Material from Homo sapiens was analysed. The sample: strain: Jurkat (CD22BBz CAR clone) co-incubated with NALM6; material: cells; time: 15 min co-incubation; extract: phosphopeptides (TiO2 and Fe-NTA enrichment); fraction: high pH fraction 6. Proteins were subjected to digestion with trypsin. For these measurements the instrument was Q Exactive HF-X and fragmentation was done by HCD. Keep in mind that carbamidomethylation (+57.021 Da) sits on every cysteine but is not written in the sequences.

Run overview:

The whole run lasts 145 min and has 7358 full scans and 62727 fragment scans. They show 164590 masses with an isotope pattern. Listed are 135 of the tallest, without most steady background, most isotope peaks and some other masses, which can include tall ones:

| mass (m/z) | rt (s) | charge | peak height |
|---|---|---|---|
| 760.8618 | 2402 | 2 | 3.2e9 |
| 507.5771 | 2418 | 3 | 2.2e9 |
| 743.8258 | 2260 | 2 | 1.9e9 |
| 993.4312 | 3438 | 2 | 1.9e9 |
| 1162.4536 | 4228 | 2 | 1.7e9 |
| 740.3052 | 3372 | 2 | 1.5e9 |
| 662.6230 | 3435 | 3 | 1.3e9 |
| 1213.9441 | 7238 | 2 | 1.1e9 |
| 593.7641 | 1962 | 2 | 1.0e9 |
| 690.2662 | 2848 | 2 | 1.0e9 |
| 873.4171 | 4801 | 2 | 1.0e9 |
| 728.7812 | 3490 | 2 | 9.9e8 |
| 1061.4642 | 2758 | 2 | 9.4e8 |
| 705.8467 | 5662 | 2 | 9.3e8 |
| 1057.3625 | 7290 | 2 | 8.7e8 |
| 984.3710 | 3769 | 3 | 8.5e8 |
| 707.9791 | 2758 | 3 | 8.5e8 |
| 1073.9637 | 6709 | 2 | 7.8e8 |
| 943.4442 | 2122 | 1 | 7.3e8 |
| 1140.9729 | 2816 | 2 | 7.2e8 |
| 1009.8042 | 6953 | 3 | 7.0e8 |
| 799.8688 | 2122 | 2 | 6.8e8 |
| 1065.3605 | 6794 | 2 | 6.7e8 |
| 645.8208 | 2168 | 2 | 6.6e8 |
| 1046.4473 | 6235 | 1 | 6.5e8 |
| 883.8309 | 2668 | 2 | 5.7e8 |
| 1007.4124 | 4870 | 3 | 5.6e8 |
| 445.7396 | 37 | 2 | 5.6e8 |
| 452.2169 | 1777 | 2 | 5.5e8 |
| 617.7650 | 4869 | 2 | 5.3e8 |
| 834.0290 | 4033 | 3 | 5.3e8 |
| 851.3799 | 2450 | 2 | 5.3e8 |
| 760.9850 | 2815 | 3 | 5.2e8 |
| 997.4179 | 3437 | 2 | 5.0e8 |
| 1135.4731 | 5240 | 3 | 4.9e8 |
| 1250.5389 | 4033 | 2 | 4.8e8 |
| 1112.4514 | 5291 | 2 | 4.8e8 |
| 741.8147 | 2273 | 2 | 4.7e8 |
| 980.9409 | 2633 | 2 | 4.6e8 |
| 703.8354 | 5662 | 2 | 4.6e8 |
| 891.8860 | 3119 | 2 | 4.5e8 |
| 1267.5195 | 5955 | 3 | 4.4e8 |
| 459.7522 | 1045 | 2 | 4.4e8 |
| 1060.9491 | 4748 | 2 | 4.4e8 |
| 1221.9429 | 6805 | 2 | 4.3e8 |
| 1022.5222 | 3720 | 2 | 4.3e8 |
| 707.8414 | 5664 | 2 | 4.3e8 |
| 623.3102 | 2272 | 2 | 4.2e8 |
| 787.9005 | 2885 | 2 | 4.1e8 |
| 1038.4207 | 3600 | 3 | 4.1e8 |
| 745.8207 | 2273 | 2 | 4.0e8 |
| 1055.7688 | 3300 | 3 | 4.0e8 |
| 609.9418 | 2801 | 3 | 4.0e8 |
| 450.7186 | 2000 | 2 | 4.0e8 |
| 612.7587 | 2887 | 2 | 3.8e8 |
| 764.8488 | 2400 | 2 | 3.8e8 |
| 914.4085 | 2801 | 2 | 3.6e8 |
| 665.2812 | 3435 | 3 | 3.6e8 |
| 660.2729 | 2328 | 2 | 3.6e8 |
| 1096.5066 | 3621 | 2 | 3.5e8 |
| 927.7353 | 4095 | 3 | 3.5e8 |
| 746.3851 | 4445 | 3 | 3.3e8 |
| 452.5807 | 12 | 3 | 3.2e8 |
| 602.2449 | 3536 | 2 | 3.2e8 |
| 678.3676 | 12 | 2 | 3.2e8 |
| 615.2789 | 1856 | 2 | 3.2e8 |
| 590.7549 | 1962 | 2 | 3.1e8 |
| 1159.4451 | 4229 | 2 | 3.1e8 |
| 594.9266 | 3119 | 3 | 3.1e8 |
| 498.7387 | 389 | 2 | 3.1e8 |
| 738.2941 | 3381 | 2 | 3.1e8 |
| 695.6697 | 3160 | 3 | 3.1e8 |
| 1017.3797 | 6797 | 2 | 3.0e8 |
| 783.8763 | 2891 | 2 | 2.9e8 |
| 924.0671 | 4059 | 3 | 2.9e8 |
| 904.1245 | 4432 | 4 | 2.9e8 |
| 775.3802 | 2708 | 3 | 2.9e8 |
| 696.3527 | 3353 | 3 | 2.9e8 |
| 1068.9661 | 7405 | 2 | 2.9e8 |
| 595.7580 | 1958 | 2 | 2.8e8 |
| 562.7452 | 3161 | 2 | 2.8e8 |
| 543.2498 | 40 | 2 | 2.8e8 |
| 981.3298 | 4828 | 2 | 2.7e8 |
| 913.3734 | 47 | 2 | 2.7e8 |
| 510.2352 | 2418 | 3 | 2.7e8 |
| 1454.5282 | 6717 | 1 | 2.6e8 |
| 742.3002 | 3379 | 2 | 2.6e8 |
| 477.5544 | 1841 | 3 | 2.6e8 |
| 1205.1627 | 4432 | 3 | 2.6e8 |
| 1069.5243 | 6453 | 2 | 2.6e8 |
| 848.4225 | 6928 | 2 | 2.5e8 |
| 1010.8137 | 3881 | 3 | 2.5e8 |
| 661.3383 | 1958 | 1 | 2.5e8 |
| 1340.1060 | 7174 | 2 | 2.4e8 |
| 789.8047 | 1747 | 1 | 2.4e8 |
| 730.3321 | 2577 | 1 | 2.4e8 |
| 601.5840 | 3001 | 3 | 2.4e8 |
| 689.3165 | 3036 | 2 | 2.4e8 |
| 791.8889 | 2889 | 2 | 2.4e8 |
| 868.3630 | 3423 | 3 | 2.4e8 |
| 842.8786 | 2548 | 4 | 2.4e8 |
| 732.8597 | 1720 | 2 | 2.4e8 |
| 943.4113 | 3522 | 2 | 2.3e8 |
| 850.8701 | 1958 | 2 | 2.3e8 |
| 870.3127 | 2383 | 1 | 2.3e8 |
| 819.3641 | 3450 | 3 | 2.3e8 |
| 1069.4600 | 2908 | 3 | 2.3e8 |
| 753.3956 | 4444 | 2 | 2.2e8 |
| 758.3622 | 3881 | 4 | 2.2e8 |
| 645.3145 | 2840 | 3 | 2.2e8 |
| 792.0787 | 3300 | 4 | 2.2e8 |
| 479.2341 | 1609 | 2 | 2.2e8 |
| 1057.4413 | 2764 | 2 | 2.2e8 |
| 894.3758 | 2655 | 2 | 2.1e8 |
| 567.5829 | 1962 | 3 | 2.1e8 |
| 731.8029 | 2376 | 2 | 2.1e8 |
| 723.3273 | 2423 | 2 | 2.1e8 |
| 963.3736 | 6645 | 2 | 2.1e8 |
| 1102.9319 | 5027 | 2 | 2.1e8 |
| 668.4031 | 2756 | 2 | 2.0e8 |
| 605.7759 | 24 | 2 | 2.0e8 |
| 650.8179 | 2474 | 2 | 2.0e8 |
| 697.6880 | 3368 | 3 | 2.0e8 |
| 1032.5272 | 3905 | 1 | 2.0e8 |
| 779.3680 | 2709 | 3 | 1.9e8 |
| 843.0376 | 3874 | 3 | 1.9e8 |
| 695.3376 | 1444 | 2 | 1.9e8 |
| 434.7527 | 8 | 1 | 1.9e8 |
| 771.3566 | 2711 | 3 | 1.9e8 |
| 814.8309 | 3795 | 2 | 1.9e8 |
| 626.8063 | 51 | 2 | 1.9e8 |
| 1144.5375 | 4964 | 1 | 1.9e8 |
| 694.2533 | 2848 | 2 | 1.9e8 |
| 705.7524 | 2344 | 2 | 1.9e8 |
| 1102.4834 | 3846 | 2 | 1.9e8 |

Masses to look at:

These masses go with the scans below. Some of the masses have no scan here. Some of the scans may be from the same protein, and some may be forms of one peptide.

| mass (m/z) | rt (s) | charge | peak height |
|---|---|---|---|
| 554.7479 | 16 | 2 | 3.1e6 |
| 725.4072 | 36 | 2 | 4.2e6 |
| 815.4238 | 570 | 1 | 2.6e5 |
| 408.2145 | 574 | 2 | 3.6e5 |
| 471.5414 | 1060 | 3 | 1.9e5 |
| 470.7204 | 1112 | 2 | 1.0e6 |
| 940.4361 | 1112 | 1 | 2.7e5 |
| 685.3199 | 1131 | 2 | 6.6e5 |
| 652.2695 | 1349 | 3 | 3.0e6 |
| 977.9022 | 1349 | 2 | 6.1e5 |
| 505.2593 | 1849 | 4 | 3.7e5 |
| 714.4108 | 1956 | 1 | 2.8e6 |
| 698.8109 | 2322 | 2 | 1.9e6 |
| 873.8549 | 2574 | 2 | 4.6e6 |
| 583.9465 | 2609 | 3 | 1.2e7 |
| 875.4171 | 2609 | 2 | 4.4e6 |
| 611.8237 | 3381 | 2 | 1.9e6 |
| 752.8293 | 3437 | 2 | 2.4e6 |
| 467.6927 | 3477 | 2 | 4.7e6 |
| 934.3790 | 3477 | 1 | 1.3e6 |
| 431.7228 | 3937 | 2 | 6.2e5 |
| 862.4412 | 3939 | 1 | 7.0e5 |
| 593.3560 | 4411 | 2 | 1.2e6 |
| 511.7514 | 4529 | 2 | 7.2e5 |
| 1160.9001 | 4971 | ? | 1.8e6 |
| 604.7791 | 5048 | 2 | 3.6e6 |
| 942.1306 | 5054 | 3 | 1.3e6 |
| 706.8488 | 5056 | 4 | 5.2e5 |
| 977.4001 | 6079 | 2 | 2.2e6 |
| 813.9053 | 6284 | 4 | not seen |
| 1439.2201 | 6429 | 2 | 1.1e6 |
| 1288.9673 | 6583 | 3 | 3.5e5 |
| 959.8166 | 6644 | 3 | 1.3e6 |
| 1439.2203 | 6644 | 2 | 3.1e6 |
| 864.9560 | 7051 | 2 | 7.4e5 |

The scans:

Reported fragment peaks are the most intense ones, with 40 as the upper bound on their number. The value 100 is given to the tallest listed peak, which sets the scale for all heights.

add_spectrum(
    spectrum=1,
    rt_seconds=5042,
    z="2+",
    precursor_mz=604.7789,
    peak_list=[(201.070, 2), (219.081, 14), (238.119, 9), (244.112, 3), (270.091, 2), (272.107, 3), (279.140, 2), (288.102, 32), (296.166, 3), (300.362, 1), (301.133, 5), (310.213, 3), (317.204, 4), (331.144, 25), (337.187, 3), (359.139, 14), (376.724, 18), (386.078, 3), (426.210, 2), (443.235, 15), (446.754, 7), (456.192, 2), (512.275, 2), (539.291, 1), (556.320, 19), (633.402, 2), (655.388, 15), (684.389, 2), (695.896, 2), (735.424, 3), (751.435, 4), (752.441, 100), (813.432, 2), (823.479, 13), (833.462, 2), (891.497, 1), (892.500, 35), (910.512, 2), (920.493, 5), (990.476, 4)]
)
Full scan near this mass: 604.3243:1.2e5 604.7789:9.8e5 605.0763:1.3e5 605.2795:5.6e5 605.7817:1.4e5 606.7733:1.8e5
Rank 1: SMS[+79.9663]APVIFDR[+6.0201]
Chance of being right: 99%
From: Sorting nexin-2 (SNX2, O60749)
Peaks accounted for: b2-H2O+ = 201.070; b2+ = 219.081; y2-NH3+ = 279.140; b3-H3PO4+ = 288.102; y2+ = 296.166; internal-PVI = 310.213; b4-H3PO4+ = 359.139; y6++ = 376.724; b3+ = 386.078; y3-NH3+ = 426.210; y3+ = 443.235; y8-H3PO4++ = 446.754; b5-H3PO4+ = 456.192; y9-H3PO4++ = 512.275; y4-NH3+ = 539.291; y4+ = 556.320; y5+ = 655.388; y6+ = 752.441; y7+ = 823.479; y8-H3PO4+ = 892.500; y8+ = 990.476

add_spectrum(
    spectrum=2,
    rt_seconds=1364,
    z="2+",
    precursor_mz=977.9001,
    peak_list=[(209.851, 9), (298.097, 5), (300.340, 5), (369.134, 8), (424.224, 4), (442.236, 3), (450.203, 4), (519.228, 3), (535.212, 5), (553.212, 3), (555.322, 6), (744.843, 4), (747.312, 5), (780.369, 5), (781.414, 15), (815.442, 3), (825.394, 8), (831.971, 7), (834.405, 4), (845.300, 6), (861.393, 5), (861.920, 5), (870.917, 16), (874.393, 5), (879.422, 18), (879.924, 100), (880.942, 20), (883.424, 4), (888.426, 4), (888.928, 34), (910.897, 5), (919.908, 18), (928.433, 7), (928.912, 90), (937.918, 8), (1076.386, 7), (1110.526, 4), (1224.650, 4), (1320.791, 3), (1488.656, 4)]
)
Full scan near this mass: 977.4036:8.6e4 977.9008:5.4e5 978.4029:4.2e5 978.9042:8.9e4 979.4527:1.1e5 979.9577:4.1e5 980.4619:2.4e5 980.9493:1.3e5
Rank 1: HCAPS[+79.9663]PDR[+6.0201]S[+79.9663]PELSSSR[+6.0201]
Chance of being right: 90%
From: RNA-binding protein 15 (RBM15, Q96T37)
Peaks accounted for: b2+ = 298.097; b3+ = 369.134; y4-H2O+ = 424.224; y4+ = 442.236; b5-H3PO4+ = 535.212; y5+ = 555.322; y13-H3PO4++ = 744.843; y14-H3PO4++ = 780.369; y7+ = 781.414; precursor-H3PO4++ = 928.912; y9+ = 1110.526

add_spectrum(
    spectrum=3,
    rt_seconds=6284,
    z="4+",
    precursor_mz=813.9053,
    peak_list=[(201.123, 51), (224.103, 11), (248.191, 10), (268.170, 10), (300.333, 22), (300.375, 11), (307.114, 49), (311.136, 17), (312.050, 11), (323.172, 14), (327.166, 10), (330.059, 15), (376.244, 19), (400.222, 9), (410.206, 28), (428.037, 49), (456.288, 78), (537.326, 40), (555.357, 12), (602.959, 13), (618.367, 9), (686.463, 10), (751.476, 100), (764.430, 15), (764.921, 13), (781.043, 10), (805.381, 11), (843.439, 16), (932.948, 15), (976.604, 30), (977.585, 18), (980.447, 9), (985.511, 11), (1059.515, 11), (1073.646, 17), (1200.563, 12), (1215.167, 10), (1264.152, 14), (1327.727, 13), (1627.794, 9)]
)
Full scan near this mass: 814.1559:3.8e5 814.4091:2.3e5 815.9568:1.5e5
Rank 1: SISGPSVGVMEMR[+6.0201]S[+79.9663]PLLAGGS[+79.9663]PPQPVVPAHK[+4.0251]
Chance of being right: 80%
From: Nucleoporin NUP35 (NUP35, Q8NFH5), if the peptide is right
Peaks accounted for: b2+ = 201.123; internal-PPQ = 323.172; b4-H2O+ = 327.166; y7++ = 376.244; y4+ = 456.288; y10++ = 537.326; y5+ = 555.357; internal-PPQPVV = 618.367; y7+ = 751.476; y9+ = 976.604; y10+ = 1073.646; y24-H3PO4++ = 1264.152

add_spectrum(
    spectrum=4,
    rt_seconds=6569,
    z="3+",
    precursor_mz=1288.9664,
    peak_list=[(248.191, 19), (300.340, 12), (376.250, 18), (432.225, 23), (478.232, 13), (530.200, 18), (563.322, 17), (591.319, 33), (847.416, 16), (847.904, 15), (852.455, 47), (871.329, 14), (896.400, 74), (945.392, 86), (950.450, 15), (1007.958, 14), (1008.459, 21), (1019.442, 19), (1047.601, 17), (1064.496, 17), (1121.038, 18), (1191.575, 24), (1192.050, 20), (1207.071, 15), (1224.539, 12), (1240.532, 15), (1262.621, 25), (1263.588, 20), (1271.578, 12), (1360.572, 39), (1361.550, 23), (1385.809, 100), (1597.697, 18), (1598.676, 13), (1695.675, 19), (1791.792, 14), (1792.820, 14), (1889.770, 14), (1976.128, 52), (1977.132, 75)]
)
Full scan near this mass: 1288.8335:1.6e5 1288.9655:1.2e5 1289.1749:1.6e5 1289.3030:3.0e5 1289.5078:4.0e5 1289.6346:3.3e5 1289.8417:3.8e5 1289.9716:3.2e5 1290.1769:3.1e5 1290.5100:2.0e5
Rank 1: K[+4.0251]PPGTPPPSALPLGAPPPDALPPGPT[+79.9663]PEDS[+79.9663]PSLETGSR[+6.0201]
Chance of being right: 60%
From: Golgi reassembly-stacking protein 1 (GORASP1, Q9BQQ3), if the peptide is right
Peaks accounted for: internal-PPPDA = 478.232; internal-PPGPT[+79.9663] = 530.200; internal-PPPSAL = 563.322; y8+ = 852.455; y17-H3PO4++ = 896.400; y17++ = 945.392; y9+ = 1019.442; b11+ = 1047.601; y23-H3PO4++ = 1191.575; y23++ = 1240.532; y12+ = 1360.572; b15+ = 1385.809; y15-H3PO4+ = 1597.697; y15+ = 1695.675; y17-H3PO4+ = 1791.792; y17+ = 1889.770; b21+ = 1976.128; b21+ M+1 = 1977.132

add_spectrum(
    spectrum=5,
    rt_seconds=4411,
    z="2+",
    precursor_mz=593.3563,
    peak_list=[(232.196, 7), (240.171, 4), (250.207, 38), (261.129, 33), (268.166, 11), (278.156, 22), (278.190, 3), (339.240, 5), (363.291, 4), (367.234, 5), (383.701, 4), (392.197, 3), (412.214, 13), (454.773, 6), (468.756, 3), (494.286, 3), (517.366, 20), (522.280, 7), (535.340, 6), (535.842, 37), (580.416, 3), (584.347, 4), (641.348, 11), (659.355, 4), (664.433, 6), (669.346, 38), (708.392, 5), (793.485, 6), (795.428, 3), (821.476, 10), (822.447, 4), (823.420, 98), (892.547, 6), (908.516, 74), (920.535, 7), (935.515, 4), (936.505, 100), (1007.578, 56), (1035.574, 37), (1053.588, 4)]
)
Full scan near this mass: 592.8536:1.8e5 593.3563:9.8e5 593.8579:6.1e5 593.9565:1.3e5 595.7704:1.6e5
Rank 1: DR[+6.0201]PFFPGLVK[+4.0251]
Chance of being right: 99%
From: Putative nucleoside diphosphate kinase (NME2P1, O60361) (or a close relative)
Peaks accounted for: y2-H2O+ = 232.196; y2+ = 250.207; b2-NH3+ = 261.129; internal-PGL = 268.166; b2+ = 278.156; y3+ = 363.291; internal-PGLV = 367.234; b6++ = 383.701; internal-PFF = 392.197; b7++ = 412.214; b8++ = 468.756; a4+ = 494.286; y5+ = 517.366; b4+ = 522.280; y9++ = 535.842; precursor-H2O++ = 584.347; a5+ = 641.348; internal-PFFPGL = 659.355; y6+ = 664.433; b5+ = 669.346; a7+ = 795.428; b7+ = 823.420; b8+ = 936.505; a9+ = 1007.578; b9+ = 1035.574

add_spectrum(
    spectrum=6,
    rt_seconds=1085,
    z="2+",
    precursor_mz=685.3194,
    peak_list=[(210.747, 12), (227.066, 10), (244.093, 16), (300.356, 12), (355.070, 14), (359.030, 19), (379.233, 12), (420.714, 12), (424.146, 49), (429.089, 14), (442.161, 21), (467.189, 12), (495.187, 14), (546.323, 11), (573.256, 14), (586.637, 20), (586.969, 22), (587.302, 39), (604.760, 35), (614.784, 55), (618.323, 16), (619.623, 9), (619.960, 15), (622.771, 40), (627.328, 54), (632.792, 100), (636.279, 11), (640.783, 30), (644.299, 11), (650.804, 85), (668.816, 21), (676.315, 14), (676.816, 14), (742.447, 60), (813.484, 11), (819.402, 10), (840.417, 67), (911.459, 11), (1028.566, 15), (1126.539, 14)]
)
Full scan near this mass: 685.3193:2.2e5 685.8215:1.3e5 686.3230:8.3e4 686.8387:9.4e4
Rank 1: QDGGTAPVASAS[+79.9663]PK[+4.0251]
Chance of being right: 70%
Other possibilities: QDGGTAPVAS[+79.9663]ASPK[+4.0251] - 15%
These differ only in where the modification sits.
From: RNA-binding protein 15 (RBM15, Q96T37)
Peaks accounted for, taking the likeliest candidate: b2-NH3+ = 227.066; b2+ = 244.093; y8++ = 420.714; b5-NH3+ = 442.161; y6-H3PO4+ = 546.323; y5+ = 573.256; y6+ = 644.299; precursor-H2O++ = 676.315; precursor-NH3++ = 676.816; y8-H3PO4+ = 742.447; y9-H3PO4+ = 813.484; y8+ = 840.417; y9+ = 911.459; y12-H3PO4+ = 1028.566; y12+ = 1126.539

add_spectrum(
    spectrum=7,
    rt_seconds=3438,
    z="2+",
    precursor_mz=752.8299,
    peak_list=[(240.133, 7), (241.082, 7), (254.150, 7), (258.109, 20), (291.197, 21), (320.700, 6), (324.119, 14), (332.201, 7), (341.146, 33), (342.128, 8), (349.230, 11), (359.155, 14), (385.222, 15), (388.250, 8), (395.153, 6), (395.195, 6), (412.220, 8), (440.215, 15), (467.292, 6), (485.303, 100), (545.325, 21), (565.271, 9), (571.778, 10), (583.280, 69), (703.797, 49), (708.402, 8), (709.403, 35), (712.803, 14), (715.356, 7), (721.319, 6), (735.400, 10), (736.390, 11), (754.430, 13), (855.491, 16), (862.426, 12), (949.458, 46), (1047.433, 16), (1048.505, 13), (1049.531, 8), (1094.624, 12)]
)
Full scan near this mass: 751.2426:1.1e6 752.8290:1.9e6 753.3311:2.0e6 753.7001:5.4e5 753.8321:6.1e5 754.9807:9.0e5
Rank 1: GEATVSFDDPPS[+79.9663]AK[+4.0251]
Chance of being right: 99%
From: TATA-binding protein-associated factor 2N (TAF15, Q92804) (or a close relative)
Peaks accounted for: b3+ = 258.109; y3-H3PO4+ = 291.197; b4-H2O+ = 341.146; b4+ = 359.155; y4-H3PO4+ = 388.250; b5-H2O+ = 440.215; y5-H3PO4+ = 485.303; y5-H2O+ = 565.271; y5+ = 583.280; y7-H3PO4+ = 715.356; y8-H3PO4+ = 862.426; y9-H3PO4+ = 949.458; y9+ = 1047.433; y10-H3PO4+ = 1048.505

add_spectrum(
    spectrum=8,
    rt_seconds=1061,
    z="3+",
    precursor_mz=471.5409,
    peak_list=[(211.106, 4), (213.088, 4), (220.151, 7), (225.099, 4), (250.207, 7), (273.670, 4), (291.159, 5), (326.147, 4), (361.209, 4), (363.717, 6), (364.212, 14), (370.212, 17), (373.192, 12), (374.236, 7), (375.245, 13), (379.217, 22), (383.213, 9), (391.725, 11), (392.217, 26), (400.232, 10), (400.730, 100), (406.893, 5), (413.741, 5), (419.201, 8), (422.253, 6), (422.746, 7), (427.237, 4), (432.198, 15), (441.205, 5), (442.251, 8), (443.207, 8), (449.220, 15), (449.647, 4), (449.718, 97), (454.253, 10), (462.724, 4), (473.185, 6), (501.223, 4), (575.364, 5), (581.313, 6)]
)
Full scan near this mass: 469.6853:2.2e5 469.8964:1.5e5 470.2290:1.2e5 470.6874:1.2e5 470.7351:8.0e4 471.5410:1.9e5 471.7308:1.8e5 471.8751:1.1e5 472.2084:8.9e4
Rank 1: no confident match

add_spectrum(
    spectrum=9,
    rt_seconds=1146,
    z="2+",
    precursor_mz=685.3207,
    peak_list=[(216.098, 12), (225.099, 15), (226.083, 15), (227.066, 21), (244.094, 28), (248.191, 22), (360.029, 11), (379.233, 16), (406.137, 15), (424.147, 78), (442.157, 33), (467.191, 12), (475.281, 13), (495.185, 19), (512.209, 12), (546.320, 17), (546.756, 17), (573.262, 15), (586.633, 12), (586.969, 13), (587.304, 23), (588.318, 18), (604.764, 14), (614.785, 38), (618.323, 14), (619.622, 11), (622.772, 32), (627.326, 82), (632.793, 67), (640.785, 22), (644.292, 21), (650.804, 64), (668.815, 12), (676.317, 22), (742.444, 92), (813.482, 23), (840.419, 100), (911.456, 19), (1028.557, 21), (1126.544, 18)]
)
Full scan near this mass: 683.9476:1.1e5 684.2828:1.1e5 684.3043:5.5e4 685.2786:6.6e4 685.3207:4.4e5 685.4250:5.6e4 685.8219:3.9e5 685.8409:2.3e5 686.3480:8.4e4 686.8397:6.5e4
Rank 1: QDGGTAPVASAS[+79.9663]PK[+4.0251]
Chance of being right: 80%
Other possibilities: QDGGTAPVAS[+79.9663]ASPK[+4.0251] - 5%
These differ only in where the modification sits.
From: RNA-binding protein 15 (RBM15, Q96T37)
Peaks accounted for, taking the likeliest candidate: a2+ = 216.098; b2-H2O+ = 226.083; b2-NH3+ = 227.066; b2+ = 244.094; y2+ = 248.191; b5-NH3+ = 442.157; y5-H3PO4+ = 475.281; b6-H2O+ = 512.209; y6-H3PO4+ = 546.320; y5+ = 573.262; y6+ = 644.292; precursor-H2O++ = 676.317; y8-H3PO4+ = 742.444; y9-H3PO4+ = 813.482; y8+ = 840.419; y9+ = 911.456; y12+ = 1126.544

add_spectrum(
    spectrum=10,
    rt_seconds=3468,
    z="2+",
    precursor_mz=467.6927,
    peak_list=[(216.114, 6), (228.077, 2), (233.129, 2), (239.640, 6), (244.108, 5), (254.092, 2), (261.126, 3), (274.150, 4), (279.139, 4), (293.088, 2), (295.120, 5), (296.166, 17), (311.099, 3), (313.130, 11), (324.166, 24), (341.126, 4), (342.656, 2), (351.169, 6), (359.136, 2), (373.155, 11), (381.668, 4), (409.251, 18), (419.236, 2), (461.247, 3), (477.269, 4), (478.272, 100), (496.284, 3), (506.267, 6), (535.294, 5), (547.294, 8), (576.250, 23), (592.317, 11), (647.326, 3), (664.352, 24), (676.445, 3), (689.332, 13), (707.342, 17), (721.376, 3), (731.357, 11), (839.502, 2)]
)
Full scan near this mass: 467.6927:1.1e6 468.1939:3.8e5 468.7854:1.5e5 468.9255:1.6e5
Rank 1: DGWS[+79.9663]LDR[+6.0201]
Chance of being right: 99%
From: RNA-binding protein 15 (RBM15, Q96T37)
Peaks accounted for: internal-GW-CO = 216.114; y4-H3PO4++ = 239.640; internal-GW = 244.108; y2-NH3+ = 279.139; y2+ = 296.166; b3-H2O+ = 341.126; b3+ = 359.136; y5-NH3++ = 373.155; y5++ = 381.668; y3+ = 409.251; y4-H3PO4+ = 478.272; y4+ = 576.250; y5-H3PO4+ = 664.352; y6-H3PO4+ = 721.376

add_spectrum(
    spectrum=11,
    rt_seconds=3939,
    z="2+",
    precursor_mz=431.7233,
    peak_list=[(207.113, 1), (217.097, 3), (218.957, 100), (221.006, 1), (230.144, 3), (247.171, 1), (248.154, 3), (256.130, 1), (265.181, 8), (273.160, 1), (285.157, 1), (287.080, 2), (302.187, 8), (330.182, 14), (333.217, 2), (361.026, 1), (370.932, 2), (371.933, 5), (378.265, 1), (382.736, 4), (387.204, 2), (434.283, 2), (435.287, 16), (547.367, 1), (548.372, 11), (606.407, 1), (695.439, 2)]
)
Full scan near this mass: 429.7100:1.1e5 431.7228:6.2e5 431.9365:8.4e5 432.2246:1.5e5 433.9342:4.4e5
Rank 1: S[+79.9663]FLGINK[+4.0251]
Chance of being right: 99%
From: Phosphatidylinositol 4,5-bisphosphate 3-kinase catalytic subunit gamma isoform (PIK3CG, P48736)
Peaks accounted for: b2-H3PO4+ = 217.097; y2-H2O+ = 247.171; y2-NH3+ = 248.154; y2+ = 265.181; internal-GIN = 285.157; a2+ = 287.080; b3-H3PO4+ = 330.182; y3+ = 378.265; precursor-H3PO4++ = 382.736; b4-H3PO4+ = 387.204; y4+ = 435.287; y5+ = 548.372; y6+ = 695.439

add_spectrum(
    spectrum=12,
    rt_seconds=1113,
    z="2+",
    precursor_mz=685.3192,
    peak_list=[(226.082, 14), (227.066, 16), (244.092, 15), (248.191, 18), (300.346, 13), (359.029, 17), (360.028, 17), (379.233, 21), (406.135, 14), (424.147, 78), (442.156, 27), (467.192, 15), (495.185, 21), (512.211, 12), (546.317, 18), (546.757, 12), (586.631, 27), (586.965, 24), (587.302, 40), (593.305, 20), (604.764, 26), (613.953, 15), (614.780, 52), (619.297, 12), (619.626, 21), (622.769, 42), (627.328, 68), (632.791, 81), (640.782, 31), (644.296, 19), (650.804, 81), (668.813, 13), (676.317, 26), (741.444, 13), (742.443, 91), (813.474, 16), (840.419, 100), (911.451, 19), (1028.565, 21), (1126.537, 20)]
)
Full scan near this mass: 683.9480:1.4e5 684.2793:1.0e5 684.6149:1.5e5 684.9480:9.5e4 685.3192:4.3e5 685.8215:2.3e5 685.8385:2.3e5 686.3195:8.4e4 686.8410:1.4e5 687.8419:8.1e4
Rank 1: QDGGTAPVASAS[+79.9663]PK[+4.0251]
Chance of being right: 75%
Other possibilities: QDGGTAPVAS[+79.9663]ASPK[+4.0251] - 15%
These differ only in where the modification sits.
From: RNA-binding protein 15 (RBM15, Q96T37)
Peaks accounted for, taking the likeliest candidate: b2-H2O+ = 226.082; b2-NH3+ = 227.066; b2+ = 244.092; y2+ = 248.191; b5-NH3+ = 442.156; b6-H2O+ = 512.211; y6-H3PO4+ = 546.317; y6+ = 644.296; precursor-H2O++ = 676.317; y8-H3PO4+ = 742.443; y9-H3PO4+ = 813.474; y8+ = 840.419; y9+ = 911.451; y12-H3PO4+ = 1028.565; y12+ = 1126.537

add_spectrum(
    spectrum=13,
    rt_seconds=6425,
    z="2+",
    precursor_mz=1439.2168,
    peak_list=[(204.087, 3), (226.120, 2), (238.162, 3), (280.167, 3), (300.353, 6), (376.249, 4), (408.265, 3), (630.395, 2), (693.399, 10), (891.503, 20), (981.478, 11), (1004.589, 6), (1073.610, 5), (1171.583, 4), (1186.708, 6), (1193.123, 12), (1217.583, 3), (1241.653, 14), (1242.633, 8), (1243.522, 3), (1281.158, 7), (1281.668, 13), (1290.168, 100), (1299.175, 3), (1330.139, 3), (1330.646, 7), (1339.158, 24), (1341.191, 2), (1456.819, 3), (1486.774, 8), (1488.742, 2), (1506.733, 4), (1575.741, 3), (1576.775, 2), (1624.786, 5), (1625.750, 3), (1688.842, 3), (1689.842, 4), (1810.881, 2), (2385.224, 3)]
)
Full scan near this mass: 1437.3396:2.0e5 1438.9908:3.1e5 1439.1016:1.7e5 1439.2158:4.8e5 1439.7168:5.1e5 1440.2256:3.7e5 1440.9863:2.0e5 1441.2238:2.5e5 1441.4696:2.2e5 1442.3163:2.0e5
Rank 1: VTPPPGSGPQNQYGNVLS[+79.9663]LPTPTSGLGR[+6.0201]
Chance of being right: 90%
From: Isoform 2 of B-lymphocyte antigen CD19 (CD19, P15391-2) (or a close relative)
Peaks accounted for: internal-PQ = 226.120; y2+ = 238.162; b3-H2O+ = 280.167; y4+ = 408.265; y7+ = 693.399; y9+ = 891.503; y10+ = 1004.589; y11-H3PO4+ = 1073.610; y11+ = 1171.583; y12-H3PO4+ = 1186.708; y24-H3PO4++ = 1193.123; y25-H3PO4++ = 1241.653; y26-H3PO4++ = 1290.168; y26-H2O++ = 1330.139; y26-NH3++ = 1330.646; y26++ = 1339.158; y15-H3PO4+ = 1456.819; b16-H2O+ = 1575.741; b17-H2O+ = 1688.842; b17-NH3+ = 1689.842; y24-H3PO4+ = 2385.224

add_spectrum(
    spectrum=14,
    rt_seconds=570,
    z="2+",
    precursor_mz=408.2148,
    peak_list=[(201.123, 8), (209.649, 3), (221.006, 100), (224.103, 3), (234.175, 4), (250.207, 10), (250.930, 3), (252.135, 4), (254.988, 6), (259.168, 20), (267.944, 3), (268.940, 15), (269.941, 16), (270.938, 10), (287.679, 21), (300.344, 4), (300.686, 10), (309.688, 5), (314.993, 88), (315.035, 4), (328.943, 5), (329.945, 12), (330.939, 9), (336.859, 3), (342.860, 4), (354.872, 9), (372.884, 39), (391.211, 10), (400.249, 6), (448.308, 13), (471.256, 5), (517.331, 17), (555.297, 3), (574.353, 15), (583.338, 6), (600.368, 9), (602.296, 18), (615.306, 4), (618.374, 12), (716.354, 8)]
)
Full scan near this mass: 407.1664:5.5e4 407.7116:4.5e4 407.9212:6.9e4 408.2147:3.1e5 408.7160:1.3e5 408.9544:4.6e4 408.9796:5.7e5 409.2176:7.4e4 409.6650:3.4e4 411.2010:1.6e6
Rank 1: VTS[+79.9663]PTK[+4.0251]V
Chance of being right: 99%
From: Caldesmon (CALD1, Q05682)
Peaks accounted for: b2+ = 201.123; y2+ = 250.207; y5-H3PO4++ = 259.168; b6-H3PO4++ = 300.686; y4+ = 448.308; y5-H3PO4+ = 517.331; b6-H3PO4+ = 600.368; y5+ = 615.306; y6-H3PO4+ = 618.374; y6+ = 716.354

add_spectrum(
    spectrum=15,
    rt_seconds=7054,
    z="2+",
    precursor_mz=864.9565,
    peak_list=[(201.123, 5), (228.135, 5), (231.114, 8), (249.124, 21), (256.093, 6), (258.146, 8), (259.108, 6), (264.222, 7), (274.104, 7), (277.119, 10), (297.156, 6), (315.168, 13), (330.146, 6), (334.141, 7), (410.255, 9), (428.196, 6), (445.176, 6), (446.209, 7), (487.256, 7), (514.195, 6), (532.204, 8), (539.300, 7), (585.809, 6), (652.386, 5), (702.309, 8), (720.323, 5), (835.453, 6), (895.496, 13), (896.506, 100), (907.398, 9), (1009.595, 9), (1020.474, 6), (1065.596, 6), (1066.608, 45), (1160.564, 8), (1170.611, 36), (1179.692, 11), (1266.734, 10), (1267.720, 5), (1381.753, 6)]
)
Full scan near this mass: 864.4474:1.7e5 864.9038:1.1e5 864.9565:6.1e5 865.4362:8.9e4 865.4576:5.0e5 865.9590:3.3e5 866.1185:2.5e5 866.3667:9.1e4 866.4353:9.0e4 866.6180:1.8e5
Rank 1: EFADSLGIPFLETSAK[+4.0251]
Chance of being right: 99%
From: Ras-related protein Rab-1A (RAB1A, P62820) (or a close relative)
Peaks accounted for: internal-SL = 201.123; a2+ = 249.124; internal-ADS-H2O = 256.093; internal-SLG = 258.146; b2-H2O+ = 259.108; internal-ADS = 274.104; b2+ = 277.119; b3-H2O+ = 330.146; internal-FAD = 334.141; y4+ = 410.255; b4-H2O+ = 445.176; internal-PFLE = 487.256; b5-H2O+ = 532.204; y5+ = 539.300; y6+ = 652.386; b7-H2O+ = 702.309; b7+ = 720.323; y8+ = 896.506; y9+ = 1009.595; y10+ = 1066.608; y11+ = 1179.692; y12+ = 1266.734; y13+ = 1381.753

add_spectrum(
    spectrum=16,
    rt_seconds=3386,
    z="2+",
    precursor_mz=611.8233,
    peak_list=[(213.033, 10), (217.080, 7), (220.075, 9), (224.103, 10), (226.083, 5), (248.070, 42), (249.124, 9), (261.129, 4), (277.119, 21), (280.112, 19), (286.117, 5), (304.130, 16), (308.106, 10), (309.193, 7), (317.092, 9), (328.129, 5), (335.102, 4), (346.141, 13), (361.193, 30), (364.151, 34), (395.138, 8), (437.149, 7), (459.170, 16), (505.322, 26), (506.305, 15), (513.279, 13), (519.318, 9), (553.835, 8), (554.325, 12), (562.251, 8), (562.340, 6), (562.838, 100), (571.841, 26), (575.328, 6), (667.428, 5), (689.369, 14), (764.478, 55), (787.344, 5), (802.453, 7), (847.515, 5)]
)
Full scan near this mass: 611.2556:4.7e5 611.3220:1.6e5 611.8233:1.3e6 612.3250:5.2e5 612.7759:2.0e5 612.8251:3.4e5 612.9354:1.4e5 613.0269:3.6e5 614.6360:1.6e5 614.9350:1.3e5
Rank 1: DR[+6.0201]T[+79.9663]PPLLYR[+6.0201]
Chance of being right: 99%
From: RNA-binding protein 15 (RBM15, Q96T37)
Peaks accounted for: b2-NH3+ = 261.129; b3-H3PO4+ = 361.193; b3+ = 459.170; y8-H3PO4++ = 505.322; precursor-H3PO4++ = 562.838; y5+ = 667.428; y6+ = 764.478; y7-H3PO4+ = 847.515

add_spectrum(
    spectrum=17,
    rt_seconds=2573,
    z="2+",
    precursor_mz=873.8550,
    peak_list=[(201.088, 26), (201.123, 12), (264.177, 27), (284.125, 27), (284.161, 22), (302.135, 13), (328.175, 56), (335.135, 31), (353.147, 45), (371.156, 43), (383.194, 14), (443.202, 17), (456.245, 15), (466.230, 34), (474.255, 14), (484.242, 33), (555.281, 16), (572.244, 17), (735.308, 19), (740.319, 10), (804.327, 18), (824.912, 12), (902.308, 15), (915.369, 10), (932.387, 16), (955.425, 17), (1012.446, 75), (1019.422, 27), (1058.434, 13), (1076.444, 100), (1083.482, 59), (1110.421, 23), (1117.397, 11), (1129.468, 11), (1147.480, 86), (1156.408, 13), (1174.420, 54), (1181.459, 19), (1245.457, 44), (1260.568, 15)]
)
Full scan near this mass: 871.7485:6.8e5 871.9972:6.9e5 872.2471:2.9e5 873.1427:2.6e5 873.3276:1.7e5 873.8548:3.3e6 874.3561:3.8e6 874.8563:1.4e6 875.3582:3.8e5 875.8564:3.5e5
Rank 1: EATSLAGSQS[+79.9663]YEDM[+15.9949]R[+6.0201]
Chance of being right: 99%
From: Isoform 2 of B-lymphocyte antigen CD19 (CD19, P15391-2)
Peaks accounted for: b2+ = 201.088; internal-SL = 201.123; y2-CH4SO+ = 264.177; b3-H2O+ = 284.125; b3+ = 302.135; y2+ = 328.175; b4-H2O+ = 371.156; y3+ = 443.202; b5-H2O+ = 484.242; b6-H2O+ = 555.281; y4+ = 572.244; y5+ = 735.308; y6-H3PO4+ = 804.327; y6+ = 902.308; y7-H3PO4+ = 932.387; y8-H3PO4+ = 1019.422; y9-H3PO4+ = 1076.444; y9-CH4SO+ = 1110.421; y8+ = 1117.397; y10-H3PO4+ = 1147.480; y9-H2O+ = 1156.408; y9+ = 1174.420; y10-CH4SO+ = 1181.459; y10+ = 1245.457; y11-H3PO4+ = 1260.568

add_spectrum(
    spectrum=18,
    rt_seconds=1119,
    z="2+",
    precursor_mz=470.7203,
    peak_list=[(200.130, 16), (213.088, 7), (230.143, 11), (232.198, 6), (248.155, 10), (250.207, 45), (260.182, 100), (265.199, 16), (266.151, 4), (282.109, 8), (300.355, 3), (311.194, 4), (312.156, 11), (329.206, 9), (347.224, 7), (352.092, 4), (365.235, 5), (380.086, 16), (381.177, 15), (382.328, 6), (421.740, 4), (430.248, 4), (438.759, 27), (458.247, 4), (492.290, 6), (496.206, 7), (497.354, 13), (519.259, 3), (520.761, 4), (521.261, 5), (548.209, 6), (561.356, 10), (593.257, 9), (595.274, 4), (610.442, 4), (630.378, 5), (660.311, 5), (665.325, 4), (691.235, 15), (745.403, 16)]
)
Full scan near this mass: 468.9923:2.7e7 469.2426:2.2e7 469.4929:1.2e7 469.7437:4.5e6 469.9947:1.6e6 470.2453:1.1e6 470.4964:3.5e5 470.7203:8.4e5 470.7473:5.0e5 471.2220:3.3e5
Rank 1: PDS[+79.9663]PVDVK[+4.0251]
Chance of being right: 99%
From: Protein CBFA2T1 (RUNX1T1, Q06455)
Peaks accounted for: b2+ = 213.088; y2-H2O+ = 232.198; y2+ = 250.207; b3-H3PO4+ = 282.109; internal-PVD = 312.156; y3-H2O+ = 347.224; a3+ = 352.092; y3+ = 365.235; b3+ = 380.086; y5+ = 561.356; b6-H3PO4+ = 593.257; y6-H3PO4+ = 630.378; b6+ = 691.235; y7-H3PO4+ = 745.403

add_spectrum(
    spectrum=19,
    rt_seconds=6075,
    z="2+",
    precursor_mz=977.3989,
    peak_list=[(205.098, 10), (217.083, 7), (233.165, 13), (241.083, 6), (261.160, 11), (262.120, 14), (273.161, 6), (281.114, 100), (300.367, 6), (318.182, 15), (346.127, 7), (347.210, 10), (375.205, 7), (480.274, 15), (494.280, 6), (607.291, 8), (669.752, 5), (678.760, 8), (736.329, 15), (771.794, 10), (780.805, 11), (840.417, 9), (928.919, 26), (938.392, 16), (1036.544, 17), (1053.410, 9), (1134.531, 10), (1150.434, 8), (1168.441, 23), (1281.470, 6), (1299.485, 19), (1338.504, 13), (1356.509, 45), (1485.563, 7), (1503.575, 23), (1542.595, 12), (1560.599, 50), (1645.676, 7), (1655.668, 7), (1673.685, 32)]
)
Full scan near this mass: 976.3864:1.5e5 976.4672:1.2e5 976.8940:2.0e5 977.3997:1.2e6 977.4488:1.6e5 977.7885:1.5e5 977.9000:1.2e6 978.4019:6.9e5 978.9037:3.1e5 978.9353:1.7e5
Rank 1: none found

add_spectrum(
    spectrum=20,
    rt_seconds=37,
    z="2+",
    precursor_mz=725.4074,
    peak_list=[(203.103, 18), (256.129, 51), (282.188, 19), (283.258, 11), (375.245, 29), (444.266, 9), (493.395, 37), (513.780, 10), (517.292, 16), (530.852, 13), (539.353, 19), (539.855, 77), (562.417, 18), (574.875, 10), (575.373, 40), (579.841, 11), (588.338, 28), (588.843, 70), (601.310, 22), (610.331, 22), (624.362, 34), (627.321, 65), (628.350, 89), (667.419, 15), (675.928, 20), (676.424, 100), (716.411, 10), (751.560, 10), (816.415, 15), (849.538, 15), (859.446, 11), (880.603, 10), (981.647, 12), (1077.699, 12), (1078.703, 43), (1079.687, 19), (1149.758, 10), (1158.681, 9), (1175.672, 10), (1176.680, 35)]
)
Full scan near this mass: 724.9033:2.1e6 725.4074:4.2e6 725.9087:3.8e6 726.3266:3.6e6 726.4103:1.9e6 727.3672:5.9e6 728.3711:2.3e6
Rank 1: TTAPTEGK[+4.0251]S[+79.9663]PLK[+4.0251]K[+4.0251]
Chance of being right: 99%
From: RNA-binding protein 15 (RBM15, Q96T37)
Peaks accounted for: b2+ = 203.103; b3-H2O+ = 256.129; y2+ = 283.258; y4+ = 493.395; internal-PTEGK[+4.0251] = 517.292; y10-H3PO4++ = 539.855; y5-H3PO4+ = 562.417; y11-H3PO4++ = 575.373; y10-H2O++ = 579.841; y10++ = 588.843; y11++ = 624.362; precursor-H3PO4++ = 676.424; precursor-H2O++ = 716.411; y7-H3PO4+ = 751.560; y7+ = 849.538; b9-H3PO4+ = 859.446; y8-H3PO4+ = 880.603; y9-H3PO4+ = 981.647; y10-H3PO4+ = 1078.703; y10+ = 1176.680

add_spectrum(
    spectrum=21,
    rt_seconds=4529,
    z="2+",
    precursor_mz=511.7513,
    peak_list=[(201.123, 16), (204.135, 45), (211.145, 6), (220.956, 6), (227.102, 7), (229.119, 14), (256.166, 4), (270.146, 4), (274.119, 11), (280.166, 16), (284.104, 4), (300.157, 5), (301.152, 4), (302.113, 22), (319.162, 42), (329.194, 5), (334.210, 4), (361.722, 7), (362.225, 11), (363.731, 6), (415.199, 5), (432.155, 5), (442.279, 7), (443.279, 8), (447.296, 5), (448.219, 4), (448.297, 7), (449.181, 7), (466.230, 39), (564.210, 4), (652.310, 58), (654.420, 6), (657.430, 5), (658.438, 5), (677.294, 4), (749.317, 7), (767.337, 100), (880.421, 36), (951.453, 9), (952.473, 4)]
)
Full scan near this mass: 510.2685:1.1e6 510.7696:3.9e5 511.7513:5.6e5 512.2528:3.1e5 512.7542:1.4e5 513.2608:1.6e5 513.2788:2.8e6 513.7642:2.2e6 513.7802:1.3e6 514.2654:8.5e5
Rank 1: AAIDWFDGK
Chance of being right: 99%
From: TATA-binding protein-associated factor 2N (TAF15, Q92804) (or a close relative)
Peaks accounted for: internal-ID-CO = 201.123; y2+ = 204.135; internal-ID = 229.119; b3+ = 256.166; internal-DW-CO = 274.119; internal-AID = 300.157; y3-H2O+ = 301.152; internal-DW = 302.113; y3+ = 319.162; internal-IDW = 415.199; y4-H2O+ = 448.219; internal-DWF = 449.181; y4+ = 466.230; internal-DWFD = 564.210; y5+ = 652.310; y6+ = 767.337; y7+ = 880.421; y8+ = 951.453

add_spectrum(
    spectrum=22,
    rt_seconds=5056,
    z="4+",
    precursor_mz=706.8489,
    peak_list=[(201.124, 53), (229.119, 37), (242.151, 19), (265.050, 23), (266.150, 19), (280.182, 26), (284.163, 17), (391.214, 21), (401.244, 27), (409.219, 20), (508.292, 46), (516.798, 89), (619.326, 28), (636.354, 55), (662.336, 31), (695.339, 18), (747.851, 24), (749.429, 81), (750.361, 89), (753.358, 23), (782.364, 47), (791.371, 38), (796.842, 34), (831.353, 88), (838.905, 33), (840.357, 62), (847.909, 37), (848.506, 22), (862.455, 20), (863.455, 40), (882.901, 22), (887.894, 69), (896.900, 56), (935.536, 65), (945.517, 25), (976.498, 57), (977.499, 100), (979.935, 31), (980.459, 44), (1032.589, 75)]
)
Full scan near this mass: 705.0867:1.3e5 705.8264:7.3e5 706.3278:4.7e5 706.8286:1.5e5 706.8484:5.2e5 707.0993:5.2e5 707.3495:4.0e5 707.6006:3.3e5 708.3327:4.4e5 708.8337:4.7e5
Rank 1: K[+4.0251]GAAS[+79.9663]PVLQEDHCDSLPSVLQVEEK[+4.0251]
Chance of being right: 99%
From: Junction-mediating and -regulatory protein (JMY, Q8N9B5)
Peaks accounted for: b5-H3PO4++ = 201.124; internal-VE = 229.119; internal-LQ = 242.151; internal-PSV-H2O = 266.150; y2+ = 280.182; internal-PSV = 284.163; y3-H2O+ = 391.214; b5-H3PO4+ = 401.244; y3+ = 409.219; y4+ = 508.292; y9++ = 516.798; y5-NH3+ = 619.326; y5+ = 636.354; b7+ = 695.339; b14-H3PO4++ = 747.851; y6+ = 749.429; b15-H3PO4++ = 791.371; b14++ = 796.842; b15-H2O++ = 831.353; b15++ = 840.357; b16-H3PO4++ = 847.909; y7+ = 848.506; b16-H2O++ = 887.894; b16++ = 896.900; y8+ = 935.536; b18-H2O++ = 979.935; y9+ = 1032.589

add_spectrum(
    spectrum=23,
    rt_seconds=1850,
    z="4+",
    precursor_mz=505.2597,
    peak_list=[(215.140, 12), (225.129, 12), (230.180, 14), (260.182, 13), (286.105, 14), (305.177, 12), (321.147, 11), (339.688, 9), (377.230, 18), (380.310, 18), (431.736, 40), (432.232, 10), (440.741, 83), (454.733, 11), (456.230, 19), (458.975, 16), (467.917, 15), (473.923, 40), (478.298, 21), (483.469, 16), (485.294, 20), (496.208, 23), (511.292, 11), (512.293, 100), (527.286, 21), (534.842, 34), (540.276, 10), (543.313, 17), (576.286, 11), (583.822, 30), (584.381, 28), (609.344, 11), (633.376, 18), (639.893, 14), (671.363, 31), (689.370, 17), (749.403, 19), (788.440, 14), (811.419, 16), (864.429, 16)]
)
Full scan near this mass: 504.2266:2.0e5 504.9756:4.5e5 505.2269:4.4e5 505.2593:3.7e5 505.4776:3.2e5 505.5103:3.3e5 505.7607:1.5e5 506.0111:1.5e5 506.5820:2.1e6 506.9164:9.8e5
Rank 1: ASTSDYQVISDR[+6.0201]QT[+79.9663]PK[+4.0251]K[+4.0251]
Chance of being right: 65%
Other possibilities: ASTSDYQVIS[+79.9663]DR[+6.0201]QTPK[+4.0251]K[+4.0251] - 20%
These differ only in where the modification sits.
From: Nucleoporin NUP35 (NUP35, Q8NFH5)
Peaks accounted for, taking the likeliest candidate: y3+ = 380.310; y8-H3PO4++ = 478.298; y8++ = 527.286; y9-H3PO4++ = 534.842; y4-H2O+ = 543.313; y9++ = 583.822; y10-H3PO4++ = 584.381; y5-H2O+ = 671.363; y5+ = 689.370

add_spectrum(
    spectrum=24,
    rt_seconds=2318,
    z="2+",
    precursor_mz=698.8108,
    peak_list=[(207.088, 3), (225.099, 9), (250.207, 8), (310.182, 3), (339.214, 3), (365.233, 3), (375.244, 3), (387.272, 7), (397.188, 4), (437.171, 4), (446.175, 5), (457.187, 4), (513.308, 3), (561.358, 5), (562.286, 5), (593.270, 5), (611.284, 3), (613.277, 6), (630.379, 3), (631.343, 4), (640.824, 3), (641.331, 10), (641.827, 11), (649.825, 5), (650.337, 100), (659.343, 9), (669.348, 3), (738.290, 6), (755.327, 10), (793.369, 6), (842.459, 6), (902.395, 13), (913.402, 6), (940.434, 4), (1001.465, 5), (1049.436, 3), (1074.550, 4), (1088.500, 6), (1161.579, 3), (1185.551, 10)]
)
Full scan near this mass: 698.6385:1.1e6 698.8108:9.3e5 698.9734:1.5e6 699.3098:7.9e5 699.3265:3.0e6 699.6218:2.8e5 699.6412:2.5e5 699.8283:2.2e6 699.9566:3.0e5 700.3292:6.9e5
Compared with scan 18, this peptide measures about 456.18 Da heavier. Recurring here: scan 18's y2+, y3+ and y5+.
Rank 1: HSTMPDS[+79.9663]PVDVK[+4.0251]
Chance of being right: 99%
From: Protein CBFA2T1 (RUNX1T1, Q06455)
Peaks accounted for: b2-H2O+ = 207.088; b2+ = 225.099; y2+ = 250.207; y3+ = 365.233; b4+ = 457.187; y5+ = 561.358; y6-H3PO4+ = 630.379; precursor-H3PO4++ = 649.825; b7-H3PO4+ = 738.290; y8-H3PO4+ = 842.459; y8+ = 940.434; b10-H3PO4+ = 1049.436; y10-H3PO4+ = 1074.550; y11-H3PO4+ = 1161.579

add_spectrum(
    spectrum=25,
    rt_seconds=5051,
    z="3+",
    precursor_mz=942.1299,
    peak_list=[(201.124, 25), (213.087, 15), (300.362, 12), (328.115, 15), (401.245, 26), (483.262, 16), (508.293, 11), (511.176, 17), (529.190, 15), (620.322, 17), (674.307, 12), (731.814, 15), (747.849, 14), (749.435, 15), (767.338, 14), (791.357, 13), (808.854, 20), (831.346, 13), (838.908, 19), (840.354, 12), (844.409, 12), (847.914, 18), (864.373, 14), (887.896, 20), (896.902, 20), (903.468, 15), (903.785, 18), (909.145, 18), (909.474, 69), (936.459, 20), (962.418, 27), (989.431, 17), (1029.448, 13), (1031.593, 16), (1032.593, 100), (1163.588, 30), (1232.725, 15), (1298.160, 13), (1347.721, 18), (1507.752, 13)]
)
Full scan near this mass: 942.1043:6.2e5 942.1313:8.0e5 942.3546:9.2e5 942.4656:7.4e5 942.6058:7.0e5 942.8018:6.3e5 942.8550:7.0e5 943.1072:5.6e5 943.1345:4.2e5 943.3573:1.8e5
Same neutral mass as scan 22, at another charge and at about the same time. Shared peaks include scan 22's b15++, b16++, y4+, y6+ and y9+.
Rank 1: K[+4.0251]GAAS[+79.9663]PVLQEDHCDSLPSVLQVEEK[+4.0251]
Chance of being right: 90%
From: Junction-mediating and -regulatory protein (JMY, Q8N9B5)
Peaks accounted for: b5-H3PO4++ = 201.124; b5-H3PO4+ = 401.245; y4+ = 508.293; b14-H3PO4++ = 747.849; y6+ = 749.435; b15-H3PO4++ = 791.357; b15-H2O++ = 831.346; b15++ = 840.354; b16-H3PO4++ = 847.914; b16-H2O++ = 887.896; b16++ = 896.902; precursor-H3PO4+++ = 909.474; precursor-NH3+++ = 936.459; y9+ = 1032.593; y20++ = 1163.588; y11+ = 1232.725; y12+ = 1347.721; y13+ = 1507.752

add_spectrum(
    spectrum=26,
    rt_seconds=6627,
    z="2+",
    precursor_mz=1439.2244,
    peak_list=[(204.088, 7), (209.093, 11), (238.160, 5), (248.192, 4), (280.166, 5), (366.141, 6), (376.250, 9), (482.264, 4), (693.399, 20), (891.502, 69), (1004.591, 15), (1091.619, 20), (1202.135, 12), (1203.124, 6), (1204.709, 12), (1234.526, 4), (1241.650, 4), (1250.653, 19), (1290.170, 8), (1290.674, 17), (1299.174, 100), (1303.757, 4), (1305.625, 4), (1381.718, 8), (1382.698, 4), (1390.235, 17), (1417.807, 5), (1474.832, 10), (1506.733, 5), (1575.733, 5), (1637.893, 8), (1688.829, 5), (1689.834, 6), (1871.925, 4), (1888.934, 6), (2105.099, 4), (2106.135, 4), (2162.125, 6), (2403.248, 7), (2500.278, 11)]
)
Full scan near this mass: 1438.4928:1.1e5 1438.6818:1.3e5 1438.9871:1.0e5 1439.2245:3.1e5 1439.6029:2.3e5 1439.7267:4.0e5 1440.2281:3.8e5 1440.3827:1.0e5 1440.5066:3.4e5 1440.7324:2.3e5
Same precursor as scan 13, but 3 min later. A modification may sit on another residue here, which would move the fragments between the two sites. Recurring here: that scan's y2+, y7+, y9+ and y10+.
Rank 1: VT[+79.9663]PPPGSGPQNQYGNVLSLPTPTSGLGR[+6.0201]
Chance of being right: 99%
From: Isoform 2 of B-lymphocyte antigen CD19 (CD19, P15391-2) (or a close relative)
Peaks accounted for: y2+ = 238.160; b3-H3PO4+ = 280.166; y7+ = 693.399; y9+ = 891.502; y10+ = 1004.591; y11+ = 1091.619; y24++ = 1202.135; y12+ = 1204.709; y25-H2O++ = 1241.650; y25++ = 1250.653; y26-H2O++ = 1290.170; y26-NH3++ = 1290.674; y26++ = 1299.174; y13+ = 1303.757; b13-H3PO4+ = 1305.625; precursor-H3PO4++ = 1390.235; y14+ = 1417.807; y15+ = 1474.832; b16-H3PO4+ = 1575.733; y16+ = 1637.893; b17-H3PO4+ = 1688.829; b17-H3PO4+ M+1 = 1689.834; b19-H3PO4+ = 1888.934; y20+ = 2105.099; y21+ = 2162.125; y24+ = 2403.248; y25+ = 2500.278

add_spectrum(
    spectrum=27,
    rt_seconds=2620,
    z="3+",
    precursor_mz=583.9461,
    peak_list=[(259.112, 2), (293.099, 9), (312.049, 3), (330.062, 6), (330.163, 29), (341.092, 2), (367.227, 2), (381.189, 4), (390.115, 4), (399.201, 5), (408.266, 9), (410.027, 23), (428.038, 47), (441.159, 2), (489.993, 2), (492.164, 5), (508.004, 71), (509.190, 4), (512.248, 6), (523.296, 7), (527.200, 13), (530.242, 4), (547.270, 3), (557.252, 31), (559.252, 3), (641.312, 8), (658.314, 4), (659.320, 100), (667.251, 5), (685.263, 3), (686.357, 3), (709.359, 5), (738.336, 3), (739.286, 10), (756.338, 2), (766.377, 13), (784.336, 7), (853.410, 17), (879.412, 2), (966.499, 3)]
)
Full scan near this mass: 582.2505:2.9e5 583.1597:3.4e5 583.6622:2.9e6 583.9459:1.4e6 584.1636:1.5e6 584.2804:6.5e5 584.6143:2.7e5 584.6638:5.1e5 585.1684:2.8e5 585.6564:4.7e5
Rank 1: ER[+6.0201]S[+79.9663]PEVLSGGEDGAVR[+6.0201]
Chance of being right: 90%
From: THO complex subunit 6 (THOC6, Q86W42)
Peaks accounted for: y4+ = 408.266; b3-H2O+ = 441.159; y5+ = 523.296; b5-H2O+ = 667.251; b5+ = 685.263; b6-H3PO4+ = 686.357; y7+ = 709.359; a6+ = 756.338; y8+ = 766.377; b6+ = 784.336; y9+ = 853.410; b7-H2O+ = 879.412; y10+ = 966.499

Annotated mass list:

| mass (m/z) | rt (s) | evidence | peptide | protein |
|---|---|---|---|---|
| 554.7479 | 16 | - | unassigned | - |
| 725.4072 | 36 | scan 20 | TTAPTEGK[+4.0251]S[+79.9663]PLK[+4.0251]K[+4.0251] | RBM15 |
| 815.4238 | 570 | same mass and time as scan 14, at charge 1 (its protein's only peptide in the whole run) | VTS[+79.9663]PTK[+4.0251]V | CALD1 (rests on one peptide) |
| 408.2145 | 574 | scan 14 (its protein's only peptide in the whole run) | VTS[+79.9663]PTK[+4.0251]V | CALD1 (rests on one peptide) |
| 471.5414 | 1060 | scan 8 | unassigned | - |
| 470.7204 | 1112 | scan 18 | PDS[+79.9663]PVDVK[+4.0251] | RUNX1T1 |
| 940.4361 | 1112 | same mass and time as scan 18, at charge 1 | PDS[+79.9663]PVDVK[+4.0251] | RUNX1T1 |
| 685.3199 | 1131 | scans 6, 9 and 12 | QDGGTAPVASAS[+79.9663]PK[+4.0251] (site uncertain) | RBM15 |
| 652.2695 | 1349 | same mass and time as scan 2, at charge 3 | HCAPS[+79.9663]PDR[+6.0201]S[+79.9663]PELSSSR[+6.0201] | RBM15 |
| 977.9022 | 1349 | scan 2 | HCAPS[+79.9663]PDR[+6.0201]S[+79.9663]PELSSSR[+6.0201] | RBM15 |
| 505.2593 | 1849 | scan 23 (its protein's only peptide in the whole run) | ASTSDYQVISDR[+6.0201]QT[+79.9663]PK[+4.0251]K[+4.0251] (site uncertain) | NUP35 (rests on one peptide) |
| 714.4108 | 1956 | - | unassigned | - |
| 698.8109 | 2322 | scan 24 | HSTMPDS[+79.9663]PVDVK[+4.0251] | RUNX1T1 |
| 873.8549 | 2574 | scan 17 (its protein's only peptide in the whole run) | EATSLAGSQS[+79.9663]YEDM[+15.9949]R[+6.0201] | CD19 (rests on one peptide) |
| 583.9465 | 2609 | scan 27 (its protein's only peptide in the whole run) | ER[+6.0201]S[+79.9663]PEVLSGGEDGAVR[+6.0201] | THOC6 (rests on one peptide) |
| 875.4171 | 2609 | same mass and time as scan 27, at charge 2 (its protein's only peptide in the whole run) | ER[+6.0201]S[+79.9663]PEVLSGGEDGAVR[+6.0201] | THOC6 (rests on one peptide) |
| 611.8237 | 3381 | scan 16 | DR[+6.0201]T[+79.9663]PPLLYR[+6.0201] | RBM15 |
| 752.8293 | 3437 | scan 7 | GEATVSFDDPPS[+79.9663]AK[+4.0251] | TAF15 (or a close relative) |
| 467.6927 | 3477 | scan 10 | DGWS[+79.9663]LDR[+6.0201] | RBM15 |
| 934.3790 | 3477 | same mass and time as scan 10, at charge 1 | DGWS[+79.9663]LDR[+6.0201] | RBM15 |
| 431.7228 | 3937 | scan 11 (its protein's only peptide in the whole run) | S[+79.9663]FLGINK[+4.0251] | PIK3CG (rests on one peptide) |
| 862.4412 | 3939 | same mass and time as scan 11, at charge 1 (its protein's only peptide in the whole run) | S[+79.9663]FLGINK[+4.0251] | PIK3CG (rests on one peptide) |
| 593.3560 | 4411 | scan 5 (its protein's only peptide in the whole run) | DR[+6.0201]PFFPGLVK[+4.0251] | NME2P1 (or a close relative) (rests on one peptide) |
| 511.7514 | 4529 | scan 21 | AAIDWFDGK | TAF15 (or a close relative) |
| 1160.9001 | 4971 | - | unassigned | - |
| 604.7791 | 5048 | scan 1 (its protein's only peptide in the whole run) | SMS[+79.9663]APVIFDR[+6.0201] | SNX2 (rests on one peptide) |
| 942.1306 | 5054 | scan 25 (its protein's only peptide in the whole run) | K[+4.0251]GAAS[+79.9663]PVLQEDHCDSLPSVLQVEEK[+4.0251] | JMY (rests on one peptide) |
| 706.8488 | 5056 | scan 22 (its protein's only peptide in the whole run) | K[+4.0251]GAAS[+79.9663]PVLQEDHCDSLPSVLQVEEK[+4.0251] | JMY (rests on one peptide) |
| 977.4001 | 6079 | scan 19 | unassigned | - |
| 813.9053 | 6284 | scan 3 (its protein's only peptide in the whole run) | SISGPSVGVMEMR[+6.0201]S[+79.9663]PLLAGGS[+79.9663]PPQPVVPAHK[+4.0251] (uncertain) | NUP35, if the peptide is right (rests on one peptide) |
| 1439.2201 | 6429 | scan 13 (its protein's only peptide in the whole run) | VTPPPGSGPQNQYGNVLS[+79.9663]LPTPTSGLGR[+6.0201] | CD19 (or a close relative) (rests on one peptide) |
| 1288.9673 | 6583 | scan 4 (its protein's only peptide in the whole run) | K[+4.0251]PPGTPPPSALPLGAPPPDALPPGPT[+79.9663]PEDS[+79.9663]PSLETGSR[+6.0201] (uncertain) | GORASP1, if the peptide is right (rests on one peptide) |
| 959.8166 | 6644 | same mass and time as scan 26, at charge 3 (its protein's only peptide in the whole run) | VT[+79.9663]PPPGSGPQNQYGNVLSLPTPTSGLGR[+6.0201] | CD19 (or a close relative) (rests on one peptide) |
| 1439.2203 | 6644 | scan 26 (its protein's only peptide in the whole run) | VT[+79.9663]PPPGSGPQNQYGNVLSLPTPTSGLGR[+6.0201] | CD19 (or a close relative) (rests on one peptide) |
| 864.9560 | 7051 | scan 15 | EFADSLGIPFLETSAK[+4.0251] | RAB1A (or a close relative) |

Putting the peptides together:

- Scans 2, 6, 9, 10, 12, 16 and 20: 5 peptides of RNA-binding protein 15 (RBM15, Q96T37). These scans cover residues 566-574, 619-625, 666-681, 733-745 and 770-783 of its 977 residues.
- Scans 7 and 21: 2 peptides of TATA-binding protein-associated factor 2N (TAF15, Q92804). These scans cover residues 284-306 of its 592 residues. Each could also come from a close relative.
- Scans 13, 17 and 26: 2 peptides of Isoform 2 of B-lymphocyte antigen CD19 (CD19, P15391-2). These scans cover residues 336-363 and 491-505 of its 557 residues. 1 of the peptides could also come from a close relative.
- Scans 18 and 24: 2 peptides of Protein CBFA2T1 (RUNX1T1, Q06455). These scans cover residues 35-46 of its 604 residues.